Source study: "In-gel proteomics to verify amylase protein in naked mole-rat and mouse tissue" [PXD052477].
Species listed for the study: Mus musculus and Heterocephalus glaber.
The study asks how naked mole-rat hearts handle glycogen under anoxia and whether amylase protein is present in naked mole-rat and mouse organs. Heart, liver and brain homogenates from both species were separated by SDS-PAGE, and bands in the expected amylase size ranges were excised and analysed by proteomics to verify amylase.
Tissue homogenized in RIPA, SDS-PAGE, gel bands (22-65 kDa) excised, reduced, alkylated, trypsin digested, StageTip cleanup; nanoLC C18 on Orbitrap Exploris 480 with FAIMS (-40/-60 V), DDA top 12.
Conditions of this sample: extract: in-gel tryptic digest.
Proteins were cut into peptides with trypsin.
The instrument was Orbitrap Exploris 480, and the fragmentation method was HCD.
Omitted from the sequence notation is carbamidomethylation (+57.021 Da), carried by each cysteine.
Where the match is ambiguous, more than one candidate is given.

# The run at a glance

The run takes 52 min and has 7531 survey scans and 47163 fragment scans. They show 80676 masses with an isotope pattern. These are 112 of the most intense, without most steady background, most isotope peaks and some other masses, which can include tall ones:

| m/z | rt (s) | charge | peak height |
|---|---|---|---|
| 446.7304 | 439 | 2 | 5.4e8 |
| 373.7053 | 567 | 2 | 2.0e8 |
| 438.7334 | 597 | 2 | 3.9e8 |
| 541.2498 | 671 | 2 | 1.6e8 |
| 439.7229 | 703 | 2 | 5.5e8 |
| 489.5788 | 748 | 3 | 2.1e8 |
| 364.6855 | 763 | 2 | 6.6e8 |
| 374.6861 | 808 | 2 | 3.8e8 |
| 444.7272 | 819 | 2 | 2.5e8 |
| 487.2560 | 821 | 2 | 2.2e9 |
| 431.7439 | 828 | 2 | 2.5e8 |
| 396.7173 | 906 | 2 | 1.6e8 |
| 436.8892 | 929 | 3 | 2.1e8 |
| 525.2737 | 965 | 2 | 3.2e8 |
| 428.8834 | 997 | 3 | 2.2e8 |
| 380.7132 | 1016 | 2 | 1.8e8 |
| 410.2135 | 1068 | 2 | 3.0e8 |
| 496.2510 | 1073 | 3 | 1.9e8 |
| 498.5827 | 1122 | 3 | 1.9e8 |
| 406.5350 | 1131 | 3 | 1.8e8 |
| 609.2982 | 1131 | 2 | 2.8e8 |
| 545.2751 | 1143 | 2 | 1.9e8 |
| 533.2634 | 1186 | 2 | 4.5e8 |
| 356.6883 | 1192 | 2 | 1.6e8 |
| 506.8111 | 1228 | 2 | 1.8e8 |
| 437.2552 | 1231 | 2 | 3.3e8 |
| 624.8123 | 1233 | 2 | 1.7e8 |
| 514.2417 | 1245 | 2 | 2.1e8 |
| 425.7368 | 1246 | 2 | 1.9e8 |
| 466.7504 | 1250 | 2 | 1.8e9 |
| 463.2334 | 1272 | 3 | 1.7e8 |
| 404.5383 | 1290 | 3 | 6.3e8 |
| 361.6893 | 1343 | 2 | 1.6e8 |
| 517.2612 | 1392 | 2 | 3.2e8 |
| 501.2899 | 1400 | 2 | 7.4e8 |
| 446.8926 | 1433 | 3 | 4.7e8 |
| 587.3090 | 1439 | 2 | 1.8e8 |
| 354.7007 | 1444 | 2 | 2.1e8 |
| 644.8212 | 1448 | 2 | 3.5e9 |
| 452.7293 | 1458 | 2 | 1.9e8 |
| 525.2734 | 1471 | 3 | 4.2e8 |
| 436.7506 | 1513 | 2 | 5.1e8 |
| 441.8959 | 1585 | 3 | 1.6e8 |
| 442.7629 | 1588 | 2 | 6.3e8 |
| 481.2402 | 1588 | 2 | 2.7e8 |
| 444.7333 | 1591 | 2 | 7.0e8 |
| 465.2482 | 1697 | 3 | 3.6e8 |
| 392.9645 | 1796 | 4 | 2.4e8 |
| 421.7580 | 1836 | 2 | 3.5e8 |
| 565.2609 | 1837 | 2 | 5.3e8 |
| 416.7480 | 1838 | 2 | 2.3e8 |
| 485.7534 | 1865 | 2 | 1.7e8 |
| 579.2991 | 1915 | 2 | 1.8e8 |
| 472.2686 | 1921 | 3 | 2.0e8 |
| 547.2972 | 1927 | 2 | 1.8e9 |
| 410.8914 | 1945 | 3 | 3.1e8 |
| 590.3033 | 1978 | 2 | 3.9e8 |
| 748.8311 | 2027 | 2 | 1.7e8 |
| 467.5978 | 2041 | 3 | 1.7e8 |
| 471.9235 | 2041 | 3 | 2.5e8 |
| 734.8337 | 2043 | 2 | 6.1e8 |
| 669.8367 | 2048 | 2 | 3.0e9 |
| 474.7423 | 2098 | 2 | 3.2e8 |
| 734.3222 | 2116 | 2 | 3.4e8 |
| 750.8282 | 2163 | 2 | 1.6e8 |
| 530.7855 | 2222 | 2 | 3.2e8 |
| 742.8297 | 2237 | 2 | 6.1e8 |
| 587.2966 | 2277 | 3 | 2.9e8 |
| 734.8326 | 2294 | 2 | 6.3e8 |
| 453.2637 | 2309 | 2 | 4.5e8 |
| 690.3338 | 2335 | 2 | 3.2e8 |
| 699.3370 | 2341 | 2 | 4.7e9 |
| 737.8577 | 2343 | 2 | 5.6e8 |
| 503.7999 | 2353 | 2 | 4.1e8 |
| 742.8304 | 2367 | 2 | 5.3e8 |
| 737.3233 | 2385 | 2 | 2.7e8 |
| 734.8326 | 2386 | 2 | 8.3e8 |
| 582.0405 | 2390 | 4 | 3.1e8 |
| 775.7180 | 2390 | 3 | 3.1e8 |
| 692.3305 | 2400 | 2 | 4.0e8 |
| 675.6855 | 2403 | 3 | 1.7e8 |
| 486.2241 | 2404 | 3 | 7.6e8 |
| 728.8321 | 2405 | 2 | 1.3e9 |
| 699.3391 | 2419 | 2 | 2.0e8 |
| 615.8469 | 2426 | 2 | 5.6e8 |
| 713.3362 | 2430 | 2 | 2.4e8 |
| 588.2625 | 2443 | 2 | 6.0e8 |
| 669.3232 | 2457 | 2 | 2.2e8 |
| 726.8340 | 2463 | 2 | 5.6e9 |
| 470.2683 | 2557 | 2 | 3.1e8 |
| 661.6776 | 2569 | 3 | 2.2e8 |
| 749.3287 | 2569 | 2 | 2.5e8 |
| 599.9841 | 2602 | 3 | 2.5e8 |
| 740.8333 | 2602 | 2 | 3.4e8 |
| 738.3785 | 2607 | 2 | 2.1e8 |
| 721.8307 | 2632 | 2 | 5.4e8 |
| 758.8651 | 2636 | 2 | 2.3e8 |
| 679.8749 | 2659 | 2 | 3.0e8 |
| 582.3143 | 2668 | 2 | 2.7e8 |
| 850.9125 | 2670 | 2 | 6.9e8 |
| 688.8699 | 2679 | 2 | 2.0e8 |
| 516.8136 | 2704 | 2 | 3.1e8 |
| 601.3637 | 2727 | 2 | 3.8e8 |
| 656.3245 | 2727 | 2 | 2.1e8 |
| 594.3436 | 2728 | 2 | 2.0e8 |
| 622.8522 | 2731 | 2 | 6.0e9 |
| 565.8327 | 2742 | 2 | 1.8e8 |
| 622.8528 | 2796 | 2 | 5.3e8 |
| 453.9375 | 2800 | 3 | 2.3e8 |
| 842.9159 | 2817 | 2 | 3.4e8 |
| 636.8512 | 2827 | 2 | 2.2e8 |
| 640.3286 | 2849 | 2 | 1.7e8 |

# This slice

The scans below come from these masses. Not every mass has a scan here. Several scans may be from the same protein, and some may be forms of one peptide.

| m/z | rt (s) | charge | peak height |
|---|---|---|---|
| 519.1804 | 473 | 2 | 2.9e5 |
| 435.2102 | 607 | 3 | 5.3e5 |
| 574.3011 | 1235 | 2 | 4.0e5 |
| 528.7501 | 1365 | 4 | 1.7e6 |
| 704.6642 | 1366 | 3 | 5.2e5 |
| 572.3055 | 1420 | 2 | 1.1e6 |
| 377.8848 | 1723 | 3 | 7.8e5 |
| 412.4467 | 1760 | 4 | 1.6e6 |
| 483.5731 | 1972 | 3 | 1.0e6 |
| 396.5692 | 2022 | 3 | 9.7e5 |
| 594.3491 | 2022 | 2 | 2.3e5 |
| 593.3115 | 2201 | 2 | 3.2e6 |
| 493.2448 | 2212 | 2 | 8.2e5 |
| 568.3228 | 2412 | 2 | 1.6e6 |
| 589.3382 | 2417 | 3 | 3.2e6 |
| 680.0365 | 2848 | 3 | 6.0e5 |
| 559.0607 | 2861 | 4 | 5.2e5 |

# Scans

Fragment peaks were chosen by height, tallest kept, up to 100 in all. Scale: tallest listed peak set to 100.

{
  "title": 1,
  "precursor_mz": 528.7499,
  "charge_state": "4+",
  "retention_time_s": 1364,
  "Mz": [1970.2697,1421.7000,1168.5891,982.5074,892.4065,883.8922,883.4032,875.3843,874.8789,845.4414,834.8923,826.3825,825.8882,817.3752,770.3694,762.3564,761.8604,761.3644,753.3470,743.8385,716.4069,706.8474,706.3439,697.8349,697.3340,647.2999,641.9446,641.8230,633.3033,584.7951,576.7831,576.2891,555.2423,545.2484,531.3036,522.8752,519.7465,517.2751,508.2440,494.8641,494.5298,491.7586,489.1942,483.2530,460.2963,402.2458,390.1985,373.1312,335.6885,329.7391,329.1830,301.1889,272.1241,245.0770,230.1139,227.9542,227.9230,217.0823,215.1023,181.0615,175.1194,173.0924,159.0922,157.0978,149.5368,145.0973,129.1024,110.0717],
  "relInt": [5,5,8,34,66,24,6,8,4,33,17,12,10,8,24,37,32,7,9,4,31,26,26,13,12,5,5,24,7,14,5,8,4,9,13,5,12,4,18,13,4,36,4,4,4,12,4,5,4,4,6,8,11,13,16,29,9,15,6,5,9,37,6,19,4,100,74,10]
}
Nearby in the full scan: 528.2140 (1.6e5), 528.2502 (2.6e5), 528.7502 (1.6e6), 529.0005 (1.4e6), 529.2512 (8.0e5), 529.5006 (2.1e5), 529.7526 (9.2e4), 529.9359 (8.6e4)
Marked peaks: {"110.0717": "imm(H)", "129.1024": "internal GV-CO", "145.0973": "a2", "157.0978": "internal GV", "159.0922": "imm(W)", "173.0924": "b2", "175.1194": "y1", "215.1023": "internal VD", "217.0823": "internal DE-CO", "230.1139": "b3", "245.0770": "internal DE", "272.1241": "internal GVD", "301.1889": "a4", "329.1830": "b4", "390.1985": "y9+++", "402.2458": "y3", "491.7586": "y8++", "555.2423": "b6-H2O", "576.2891": "y9-NH3++", "584.7951": "y9++", "633.3033": "y10-NH3++", "641.8230": "y10++", "647.2999": "y16+++", "697.3340": "y11-H2O++", "697.8349": "y11-H2O++ iso1", "706.3439": "y11++", "706.8474": "y11++ iso1", "716.4069": "y6", "761.3644": "y12-H2O++", "761.8604": "y12-NH3++", "762.3564": "y12-NH3++ iso1", "770.3694": "y12++", "825.8882": "y13-H2O++", "826.3825": "y13-NH3++", "834.8923": "y13++", "845.4414": "y7", "883.4032": "y14-H2O++", "883.8922": "y14-NH3++", "892.4065": "y14++", "982.5074": "y8", "1168.5891": "y9"}
Peptide candidates:
  TAGVDEQENWHEGKENIR, confident, 99%
Source protein: Cytosol aminopeptidase (LAP3, G5APR2, Heterocephalus glaber)

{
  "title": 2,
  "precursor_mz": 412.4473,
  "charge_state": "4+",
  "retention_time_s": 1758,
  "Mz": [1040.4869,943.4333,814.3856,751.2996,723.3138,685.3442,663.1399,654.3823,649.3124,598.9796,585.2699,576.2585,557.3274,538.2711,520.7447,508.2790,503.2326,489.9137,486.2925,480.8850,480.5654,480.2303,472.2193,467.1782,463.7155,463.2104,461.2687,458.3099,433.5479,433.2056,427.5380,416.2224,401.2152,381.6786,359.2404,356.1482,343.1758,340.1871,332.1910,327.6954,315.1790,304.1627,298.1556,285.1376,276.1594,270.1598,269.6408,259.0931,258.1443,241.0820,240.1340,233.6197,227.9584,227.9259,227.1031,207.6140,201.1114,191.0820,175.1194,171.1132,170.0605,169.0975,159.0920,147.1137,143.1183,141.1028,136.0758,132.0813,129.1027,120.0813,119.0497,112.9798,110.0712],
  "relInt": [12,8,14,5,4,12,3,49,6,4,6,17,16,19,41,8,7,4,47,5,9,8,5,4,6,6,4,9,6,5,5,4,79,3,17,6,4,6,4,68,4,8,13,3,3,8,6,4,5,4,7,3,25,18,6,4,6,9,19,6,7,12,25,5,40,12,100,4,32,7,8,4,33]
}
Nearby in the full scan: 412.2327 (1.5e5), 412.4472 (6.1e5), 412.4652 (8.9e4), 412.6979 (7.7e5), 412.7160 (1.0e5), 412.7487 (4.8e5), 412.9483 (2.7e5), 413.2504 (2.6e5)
Marked peaks: {"110.0712": "imm(H)", "120.0813": "imm(F)", "136.0758": "imm(Y)", "159.0920": "imm(W)", "175.1194": "y1", "201.1114": "y3++", "227.1031": "internal EP", "240.1340": "internal KE-H2O", "241.0820": "internal EE-H2O", "258.1443": "internal KE", "259.0931": "internal EE", "269.6408": "y4++", "285.1376": "internal FH", "304.1627": "y2", "343.1758": "y5++", "356.1482": "internal EPE", "401.2152": "y3", "463.2104": "y7-H2O++", "463.7155": "y7-H2O++ iso1", "472.2193": "y7++", "520.7447": "y8++", "538.2711": "y4", "576.2585": "y9-H2O++", "585.2699": "y9++", "649.3124": "y10++", "685.3442": "y5", "814.3856": "y6", "943.4333": "y7", "1040.4869": "y8"}
Peptide candidates:
  YWKEPEEFHPER, confident, 99%
Source protein: Cytochrome P450 3A (LOC101700489, G5AV42, Heterocephalus glaber)

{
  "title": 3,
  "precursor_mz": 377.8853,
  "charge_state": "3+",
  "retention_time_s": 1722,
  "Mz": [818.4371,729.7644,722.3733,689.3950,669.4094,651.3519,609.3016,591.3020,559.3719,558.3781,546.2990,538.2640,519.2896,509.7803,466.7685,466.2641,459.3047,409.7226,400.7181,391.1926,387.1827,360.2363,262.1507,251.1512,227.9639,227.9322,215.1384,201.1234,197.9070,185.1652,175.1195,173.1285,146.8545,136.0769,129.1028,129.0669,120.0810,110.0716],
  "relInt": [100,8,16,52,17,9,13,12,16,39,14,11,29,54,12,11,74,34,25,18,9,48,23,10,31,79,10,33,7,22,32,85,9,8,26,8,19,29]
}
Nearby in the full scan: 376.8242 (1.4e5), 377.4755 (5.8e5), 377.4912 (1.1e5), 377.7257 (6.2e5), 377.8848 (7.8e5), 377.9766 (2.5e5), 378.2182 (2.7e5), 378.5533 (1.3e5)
Marked peaks: {"173.1285": "a2", "175.1195": "y1", "201.1234": "b2", "262.1507": "y2", "391.1926": "y3", "400.7181": "y7-H2O++", "409.7226": "y7++", "466.2641": "y8++", "466.7685": "y8++ iso1", "509.7803": "y9++", "519.2896": "y4", "689.3950": "y6", "818.4371": "y7"}
Peptide candidates:
  ISIEGIKESR, confident, 99%
Source protein: a variant or close relative of Cytochrome P450 3A (LOC101700489, G5AV42, Heterocephalus glaber)

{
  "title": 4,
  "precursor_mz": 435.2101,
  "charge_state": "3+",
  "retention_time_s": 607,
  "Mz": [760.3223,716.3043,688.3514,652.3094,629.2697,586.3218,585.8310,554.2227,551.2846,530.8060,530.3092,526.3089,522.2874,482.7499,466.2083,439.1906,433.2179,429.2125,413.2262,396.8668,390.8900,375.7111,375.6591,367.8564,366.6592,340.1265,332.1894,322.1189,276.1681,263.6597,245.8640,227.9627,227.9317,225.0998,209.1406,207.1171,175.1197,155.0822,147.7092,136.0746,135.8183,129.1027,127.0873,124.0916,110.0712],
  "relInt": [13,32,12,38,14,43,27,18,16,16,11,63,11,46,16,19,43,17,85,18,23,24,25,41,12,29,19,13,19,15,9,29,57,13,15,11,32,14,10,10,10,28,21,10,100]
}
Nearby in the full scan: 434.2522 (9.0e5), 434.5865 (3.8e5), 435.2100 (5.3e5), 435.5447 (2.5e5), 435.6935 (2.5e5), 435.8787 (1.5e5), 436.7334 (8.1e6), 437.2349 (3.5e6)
Marked peaks: {"110.0712": "imm(H)", "175.1197": "y1", "207.1171": "y3++", "225.0998": "internal SH", "263.6597": "y4++", "276.1681": "y2", "322.1189": "b3-H2O", "332.1894": "y5++", "340.1265": "b3", "367.8564": "y9+++", "375.7111": "y6++", "396.8668": "y10+++", "413.2262": "y3", "429.2125": "precursor-H2O+++", "433.2179": "y7++", "439.1906": "b4", "482.7499": "y8++", "526.3089": "y4", "551.2846": "y9++", "554.2227": "b5", "652.3094": "precursor++"}
Peptide candidates:
  DSHVDSHLHTR, confident, 99%
Source protein: Aminomethyltransferase, mitochondrial (Amt, Q8CFA2, Mus musculus)

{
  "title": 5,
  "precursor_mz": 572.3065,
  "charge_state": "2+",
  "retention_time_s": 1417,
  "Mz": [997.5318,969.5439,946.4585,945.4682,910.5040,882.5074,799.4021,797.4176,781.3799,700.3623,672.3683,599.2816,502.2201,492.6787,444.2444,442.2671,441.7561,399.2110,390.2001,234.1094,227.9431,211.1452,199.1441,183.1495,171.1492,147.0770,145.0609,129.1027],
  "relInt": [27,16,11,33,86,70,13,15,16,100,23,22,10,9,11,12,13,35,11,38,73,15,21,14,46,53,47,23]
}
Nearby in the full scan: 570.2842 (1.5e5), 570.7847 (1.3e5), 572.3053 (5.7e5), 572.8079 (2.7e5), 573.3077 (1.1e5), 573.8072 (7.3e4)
Marked peaks: {"145.0609": "internal SG", "147.0770": "y2", "171.1492": "a2", "183.1495": "internal PL-CO", "199.1441": "b2", "211.1452": "internal PL", "234.1094": "y3", "399.2110": "b7++", "444.2444": "y5", "672.3683": "a6", "700.3623": "b6", "797.4176": "b7", "882.5074": "a8", "910.5040": "b8", "945.4682": "y9", "969.5439": "a9", "997.5318": "b9"}
Peptide candidates:
  VVSREEPLSGA, confident, 99%
Source protein: Cytochrome P450 3A (LOC101700489, G5AV42, Heterocephalus glaber)

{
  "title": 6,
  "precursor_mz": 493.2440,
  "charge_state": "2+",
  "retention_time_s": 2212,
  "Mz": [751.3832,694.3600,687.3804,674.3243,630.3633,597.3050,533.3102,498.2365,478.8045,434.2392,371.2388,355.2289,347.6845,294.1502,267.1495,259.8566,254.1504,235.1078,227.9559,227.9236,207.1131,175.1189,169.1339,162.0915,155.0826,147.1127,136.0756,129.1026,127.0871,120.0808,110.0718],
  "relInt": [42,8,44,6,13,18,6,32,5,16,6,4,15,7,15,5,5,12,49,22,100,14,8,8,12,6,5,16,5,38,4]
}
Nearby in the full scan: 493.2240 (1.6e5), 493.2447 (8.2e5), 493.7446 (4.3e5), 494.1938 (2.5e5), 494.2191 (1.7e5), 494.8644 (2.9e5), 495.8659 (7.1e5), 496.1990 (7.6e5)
Marked peaks: {"120.0808": "imm(F)", "127.0871": "internal GP-CO", "129.1026": "y1-H2O", "147.1127": "y1", "155.0826": "internal GP", "207.1131": "a2", "235.1078": "b2", "254.1504": "internal GPV", "294.1502": "y2", "347.6845": "y6++", "434.2392": "y4-CH4SO", "498.2365": "y4", "533.3102": "y5-CH4SO", "597.3050": "y5", "630.3633": "y6-CH4SO", "674.3243": "b7-H2O", "687.3804": "y7-CH4SO", "694.3600": "y6", "751.3832": "y7"}
Peptide candidates:
  SFGPVGFM[+15.9949]K, confident, 99%
Source protein: Cytochrome P450 3A (LOC101700489, G5AV42, Heterocephalus glaber)

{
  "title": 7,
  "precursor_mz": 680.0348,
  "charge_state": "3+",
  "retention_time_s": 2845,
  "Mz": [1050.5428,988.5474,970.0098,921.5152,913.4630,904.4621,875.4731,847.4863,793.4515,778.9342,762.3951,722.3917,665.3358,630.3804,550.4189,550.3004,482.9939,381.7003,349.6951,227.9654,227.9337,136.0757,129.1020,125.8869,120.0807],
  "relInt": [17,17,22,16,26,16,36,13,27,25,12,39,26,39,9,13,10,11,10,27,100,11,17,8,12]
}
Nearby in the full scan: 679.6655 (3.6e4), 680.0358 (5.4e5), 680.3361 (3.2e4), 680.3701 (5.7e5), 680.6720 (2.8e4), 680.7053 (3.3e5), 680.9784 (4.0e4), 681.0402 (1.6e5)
Marked peaks: {"120.0807": "imm(F)", "129.1020": "y1-H2O", "136.0757": "imm(Y)", "381.7003": "b6++", "550.3004": "b9-H2O++", "630.3804": "y6", "665.3358": "b5", "762.3951": "b6", "793.4515": "y7", "875.4731": "b7", "904.4621": "y8-NH3", "921.5152": "y8", "988.5474": "b8", "1050.5428": "y9"}
Peptide candidates:
  LKEM[+15.9949]FPIIEQYGDVLVK, fairly confident, 90%
Source protein: Cytochrome P450 3A (LOC101700489, G5AV42, Heterocephalus glaber)

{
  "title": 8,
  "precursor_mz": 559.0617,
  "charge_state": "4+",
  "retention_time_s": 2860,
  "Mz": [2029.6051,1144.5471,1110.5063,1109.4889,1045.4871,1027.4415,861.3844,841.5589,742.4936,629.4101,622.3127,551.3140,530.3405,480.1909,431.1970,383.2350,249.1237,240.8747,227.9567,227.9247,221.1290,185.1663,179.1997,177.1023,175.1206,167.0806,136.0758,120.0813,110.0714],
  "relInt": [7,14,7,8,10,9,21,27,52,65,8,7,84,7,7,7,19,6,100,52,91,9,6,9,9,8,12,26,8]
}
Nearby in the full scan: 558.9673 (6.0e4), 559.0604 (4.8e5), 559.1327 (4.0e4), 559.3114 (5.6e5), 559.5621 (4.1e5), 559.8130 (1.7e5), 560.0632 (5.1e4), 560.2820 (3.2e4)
Marked peaks: {"110.0714": "imm(H)", "120.0813": "imm(F)", "136.0758": "imm(Y)", "175.1206": "y1", "221.1290": "a2", "249.1237": "b2", "530.3405": "y5", "551.3140": "y15+++", "629.4101": "y6", "742.4936": "y7", "841.5589": "y8"}
Peptide candidates:
  TFYGLHQDFPSVVLVGLGKR, fairly confident, 90%
Source protein: Cytosol aminopeptidase (LAP3, G5APR2, Heterocephalus glaber)

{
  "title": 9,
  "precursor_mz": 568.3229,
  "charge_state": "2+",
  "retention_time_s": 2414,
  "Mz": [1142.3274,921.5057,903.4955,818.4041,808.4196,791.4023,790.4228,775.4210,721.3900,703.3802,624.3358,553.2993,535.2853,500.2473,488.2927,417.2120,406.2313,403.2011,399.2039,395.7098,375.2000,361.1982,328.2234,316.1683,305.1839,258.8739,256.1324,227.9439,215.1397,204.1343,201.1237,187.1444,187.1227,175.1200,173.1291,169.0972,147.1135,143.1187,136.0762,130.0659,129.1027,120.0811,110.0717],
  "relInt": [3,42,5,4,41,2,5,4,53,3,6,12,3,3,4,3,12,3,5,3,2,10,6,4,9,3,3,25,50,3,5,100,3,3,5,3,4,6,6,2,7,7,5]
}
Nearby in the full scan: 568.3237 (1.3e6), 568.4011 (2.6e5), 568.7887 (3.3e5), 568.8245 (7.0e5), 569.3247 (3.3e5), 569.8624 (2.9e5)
Marked peaks: {"120.0811": "imm(F)", "129.1027": "y1-H2O", "147.1135": "y1", "169.0972": "internal PA", "173.1291": "internal LS-CO", "187.1444": "a2", "201.1237": "internal LS", "204.1343": "y2", "215.1397": "b2", "305.1839": "y3", "316.1683": "internal PAF", "328.2234": "b3", "361.1982": "y7++", "395.7098": "y8-H2O++", "403.2011": "internal SPAF", "406.2313": "y4", "417.2120": "internal PAFT", "535.2853": "y5-H2O", "553.2993": "y5", "624.3358": "y6", "703.3802": "y7-H2O", "721.3900": "y7", "791.4023": "y8-NH3", "808.4196": "y8", "903.4955": "y9-H2O", "921.5057": "y9"}
Peptide candidates:
  TLLSPAFTTGK, confident, 99%
Source protein: Cytochrome P450 3A (LOC101700489, G5AV42, Heterocephalus glaber)

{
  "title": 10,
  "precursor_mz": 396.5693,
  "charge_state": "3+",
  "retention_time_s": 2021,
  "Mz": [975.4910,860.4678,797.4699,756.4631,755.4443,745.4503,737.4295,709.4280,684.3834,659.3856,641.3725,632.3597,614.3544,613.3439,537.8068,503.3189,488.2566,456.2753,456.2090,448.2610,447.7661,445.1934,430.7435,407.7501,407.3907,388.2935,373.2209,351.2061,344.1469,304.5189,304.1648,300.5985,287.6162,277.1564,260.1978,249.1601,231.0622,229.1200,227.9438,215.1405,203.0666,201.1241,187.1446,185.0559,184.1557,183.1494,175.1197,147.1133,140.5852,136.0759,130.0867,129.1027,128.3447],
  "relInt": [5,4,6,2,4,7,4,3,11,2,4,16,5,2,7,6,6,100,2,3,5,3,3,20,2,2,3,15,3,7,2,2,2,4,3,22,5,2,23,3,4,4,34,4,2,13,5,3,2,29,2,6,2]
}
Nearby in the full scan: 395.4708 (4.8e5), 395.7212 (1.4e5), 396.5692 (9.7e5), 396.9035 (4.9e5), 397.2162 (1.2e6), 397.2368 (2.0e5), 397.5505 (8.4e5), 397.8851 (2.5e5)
Marked peaks: {"136.0759": "imm(Y)", "175.1197": "y1", "249.1601": "a2", "277.1564": "b2", "304.1648": "y2", "304.5189": "y8+++", "351.2061": "y6++", "407.7501": "y7++", "447.7661": "y8-NH3++", "456.2753": "y8++", "537.8068": "y9++", "613.3439": "y5-NH3", "684.3834": "y6-NH3", "797.4699": "y7-NH3"}
Peptide candidates:
  LYPIAGRLER, confident, 99%
Source protein: Cytochrome P450 3A (LOC101700489, G5AV42, Heterocephalus glaber)
Likely co-fragmented peptide: TIDDLEDKLK, charge 3, m/z 397.22; its peaks: y1 147.1133, b2 215.1405, y2 260.1978, y3 388.2935, b4 445.1934, y4 503.3189, y5 632.3597, y6 745.4503

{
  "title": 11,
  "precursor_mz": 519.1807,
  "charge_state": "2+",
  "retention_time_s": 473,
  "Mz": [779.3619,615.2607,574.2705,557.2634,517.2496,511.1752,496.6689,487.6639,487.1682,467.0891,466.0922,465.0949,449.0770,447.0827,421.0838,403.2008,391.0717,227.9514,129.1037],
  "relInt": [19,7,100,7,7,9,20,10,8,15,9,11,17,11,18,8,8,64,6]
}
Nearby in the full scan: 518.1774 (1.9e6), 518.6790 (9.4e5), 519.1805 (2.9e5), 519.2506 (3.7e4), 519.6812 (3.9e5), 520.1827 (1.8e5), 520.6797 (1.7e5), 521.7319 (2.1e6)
Marked peaks: none
Peptide candidates: unassigned

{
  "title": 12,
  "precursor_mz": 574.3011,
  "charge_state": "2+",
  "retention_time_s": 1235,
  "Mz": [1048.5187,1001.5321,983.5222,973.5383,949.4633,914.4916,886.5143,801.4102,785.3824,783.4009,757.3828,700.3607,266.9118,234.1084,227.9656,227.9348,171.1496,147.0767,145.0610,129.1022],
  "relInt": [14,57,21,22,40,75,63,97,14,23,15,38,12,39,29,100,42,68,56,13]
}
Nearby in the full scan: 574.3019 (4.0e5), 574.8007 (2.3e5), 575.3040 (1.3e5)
Marked peaks: {"145.0610": "internal SG", "147.0767": "y2", "171.1496": "a2", "234.1084": "y3", "700.3607": "b6", "783.4009": "b7-H2O", "801.4102": "b7", "914.4916": "b8", "949.4633": "y9", "983.5222": "b9-H2O", "1001.5321": "b9", "1048.5187": "y10"}
Peptide candidates:
  VVSREETLSGA, confident, 99%
Source protein: a variant or close relative of Cytochrome P450 3A (LOC101700489, G5AV42, Heterocephalus glaber)

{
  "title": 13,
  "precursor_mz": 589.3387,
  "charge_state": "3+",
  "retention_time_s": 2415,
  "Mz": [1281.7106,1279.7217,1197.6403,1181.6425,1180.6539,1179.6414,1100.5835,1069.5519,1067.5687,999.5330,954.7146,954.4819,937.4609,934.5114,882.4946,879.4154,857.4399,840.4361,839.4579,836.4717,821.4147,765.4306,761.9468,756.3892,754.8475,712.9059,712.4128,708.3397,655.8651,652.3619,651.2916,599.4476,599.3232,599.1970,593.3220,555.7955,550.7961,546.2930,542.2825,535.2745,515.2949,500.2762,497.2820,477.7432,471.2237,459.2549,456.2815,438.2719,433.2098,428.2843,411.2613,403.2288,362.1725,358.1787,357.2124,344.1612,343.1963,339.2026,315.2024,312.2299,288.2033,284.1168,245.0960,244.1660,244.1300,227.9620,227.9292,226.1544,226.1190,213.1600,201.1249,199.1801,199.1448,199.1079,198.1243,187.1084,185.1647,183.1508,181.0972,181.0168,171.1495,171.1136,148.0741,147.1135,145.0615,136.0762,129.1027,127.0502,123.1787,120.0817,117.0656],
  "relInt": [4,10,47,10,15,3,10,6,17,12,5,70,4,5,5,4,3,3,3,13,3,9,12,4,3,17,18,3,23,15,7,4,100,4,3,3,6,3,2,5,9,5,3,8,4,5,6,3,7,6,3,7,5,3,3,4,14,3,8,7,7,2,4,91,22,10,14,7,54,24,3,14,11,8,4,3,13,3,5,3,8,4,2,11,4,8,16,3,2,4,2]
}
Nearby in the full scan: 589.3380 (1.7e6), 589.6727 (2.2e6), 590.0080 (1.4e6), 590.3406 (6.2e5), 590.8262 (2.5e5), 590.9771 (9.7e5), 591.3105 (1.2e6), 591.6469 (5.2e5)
Marked peaks: {"117.0656": "a2", "127.0502": "b2-H2O", "129.1027": "y1-H2O", "136.0762": "imm(Y)", "145.0615": "b2", "147.1135": "y1", "171.1136": "internal PT-CO", "171.1495": "internal VV-CO", "181.0972": "internal PT-H2O", "185.1647": "internal VL-CO", "187.1084": "internal SV", "199.1079": "internal PT", "199.1448": "internal VV", "213.1600": "internal VL", "226.1190": "b3-H2O", "226.1544": "y2-H2O", "244.1300": "b3", "244.1660": "y2", "312.2299": "internal VVL", "315.2024": "a4", "343.1963": "b4", "344.1612": "internal PTY-H2O", "362.1725": "internal PTY", "428.2843": "a5", "433.2098": "internal PTYA", "438.2719": "b5-H2O", "456.2815": "b5", "497.2820": "y4-H2O", "500.2762": "y8++", "515.2949": "y4", "542.2825": "y9-NH3++", "546.2930": "internal PTYAL", "550.7961": "y9++", "599.3232": "y10++", "652.3619": "y5", "655.8651": "y11++", "712.4128": "y12++", "761.9468": "y13++", "765.4306": "y6", "836.4717": "y7", "999.5330": "y8", "1100.5835": "y9", "1179.6414": "y10-H2O", "1197.6403": "y10"}
Peptide candidates:
  GSVVLIPTYALHRDPK, confident, 99%
Source protein: Cytochrome P450 3A (LOC101700489, G5AV42, Heterocephalus glaber)

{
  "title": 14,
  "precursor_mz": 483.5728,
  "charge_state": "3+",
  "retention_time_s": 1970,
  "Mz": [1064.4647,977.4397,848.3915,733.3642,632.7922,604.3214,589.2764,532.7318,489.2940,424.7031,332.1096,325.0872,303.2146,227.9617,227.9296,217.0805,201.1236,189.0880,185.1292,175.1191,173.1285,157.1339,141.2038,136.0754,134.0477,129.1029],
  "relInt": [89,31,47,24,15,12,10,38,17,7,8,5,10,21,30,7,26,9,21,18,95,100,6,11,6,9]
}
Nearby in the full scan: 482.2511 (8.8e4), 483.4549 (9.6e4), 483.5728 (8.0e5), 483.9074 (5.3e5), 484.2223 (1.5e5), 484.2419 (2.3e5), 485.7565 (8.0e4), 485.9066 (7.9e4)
Marked peaks: {"157.1339": "a2", "173.1285": "internal IS-CO", "175.1191": "y1", "185.1292": "b2", "189.0880": "internal SE-CO", "201.1236": "internal IS", "217.0805": "internal SE", "303.2146": "y2", "332.1096": "internal SED", "424.7031": "y6++", "489.2940": "y3", "532.7318": "y8++", "589.2764": "y9++", "604.3214": "y4", "632.7922": "y10++", "733.3642": "y5", "848.3915": "y6", "977.4397": "y7", "1064.4647": "y8"}
Peptide candidates:
  AISLSEDEDWKR, confident, 99%
Source protein: a variant or close relative of Cytochrome P450 3A (LOC101700489, G5AV42, Heterocephalus glaber)

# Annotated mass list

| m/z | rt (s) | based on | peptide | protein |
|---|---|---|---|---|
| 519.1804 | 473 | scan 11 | unlabelled | - |
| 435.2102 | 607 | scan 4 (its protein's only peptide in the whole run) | DSHVDSHLHTR | Amt (rests on one peptide) |
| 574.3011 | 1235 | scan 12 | VVSREETLSGA | a variant or close relative of Cytochrome P450 3A (G5AV42) |
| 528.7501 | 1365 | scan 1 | TAGVDEQENWHEGKENIR | LAP3 |
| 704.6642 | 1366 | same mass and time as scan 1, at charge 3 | TAGVDEQENWHEGKENIR | LAP3 |
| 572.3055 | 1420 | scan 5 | VVSREEPLSGA | Cytochrome P450 3A (G5AV42) |
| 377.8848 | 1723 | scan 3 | ISIEGIKESR | a variant or close relative of Cytochrome P450 3A (G5AV42) |
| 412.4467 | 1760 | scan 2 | YWKEPEEFHPER | Cytochrome P450 3A (G5AV42) |
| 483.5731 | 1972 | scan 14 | AISLSEDEDWKR | a variant or close relative of Cytochrome P450 3A (G5AV42) |
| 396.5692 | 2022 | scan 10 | LYPIAGRLER | Cytochrome P450 3A (G5AV42) |
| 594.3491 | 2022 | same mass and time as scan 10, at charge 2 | LYPIAGRLER | Cytochrome P450 3A (G5AV42) |
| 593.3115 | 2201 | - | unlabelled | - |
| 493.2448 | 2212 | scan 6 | SFGPVGFM[+15.9949]K | Cytochrome P450 3A (G5AV42) |
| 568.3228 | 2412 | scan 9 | TLLSPAFTTGK | Cytochrome P450 3A (G5AV42) |
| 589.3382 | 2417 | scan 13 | GSVVLIPTYALHRDPK | Cytochrome P450 3A (G5AV42) |
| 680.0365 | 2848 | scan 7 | LKEM[+15.9949]FPIIEQYGDVLVK | Cytochrome P450 3A (G5AV42) |
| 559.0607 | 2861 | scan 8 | TFYGLHQDFPSVVLVGLGKR | LAP3 |

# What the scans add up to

- Scans 1 and 8: 2 peptides of Cytosol aminopeptidase (LAP3, G5APR2, Heterocephalus glaber). These scans cover residues 85-122 of its 519 residues.
- Scans 2, 3, 5, 6, 7, 9, 10, 12, 13 and 14: 10 peptides of Cytochrome P450 3A (LOC101700489, G5AV42, Heterocephalus glaber) or of its close relatives.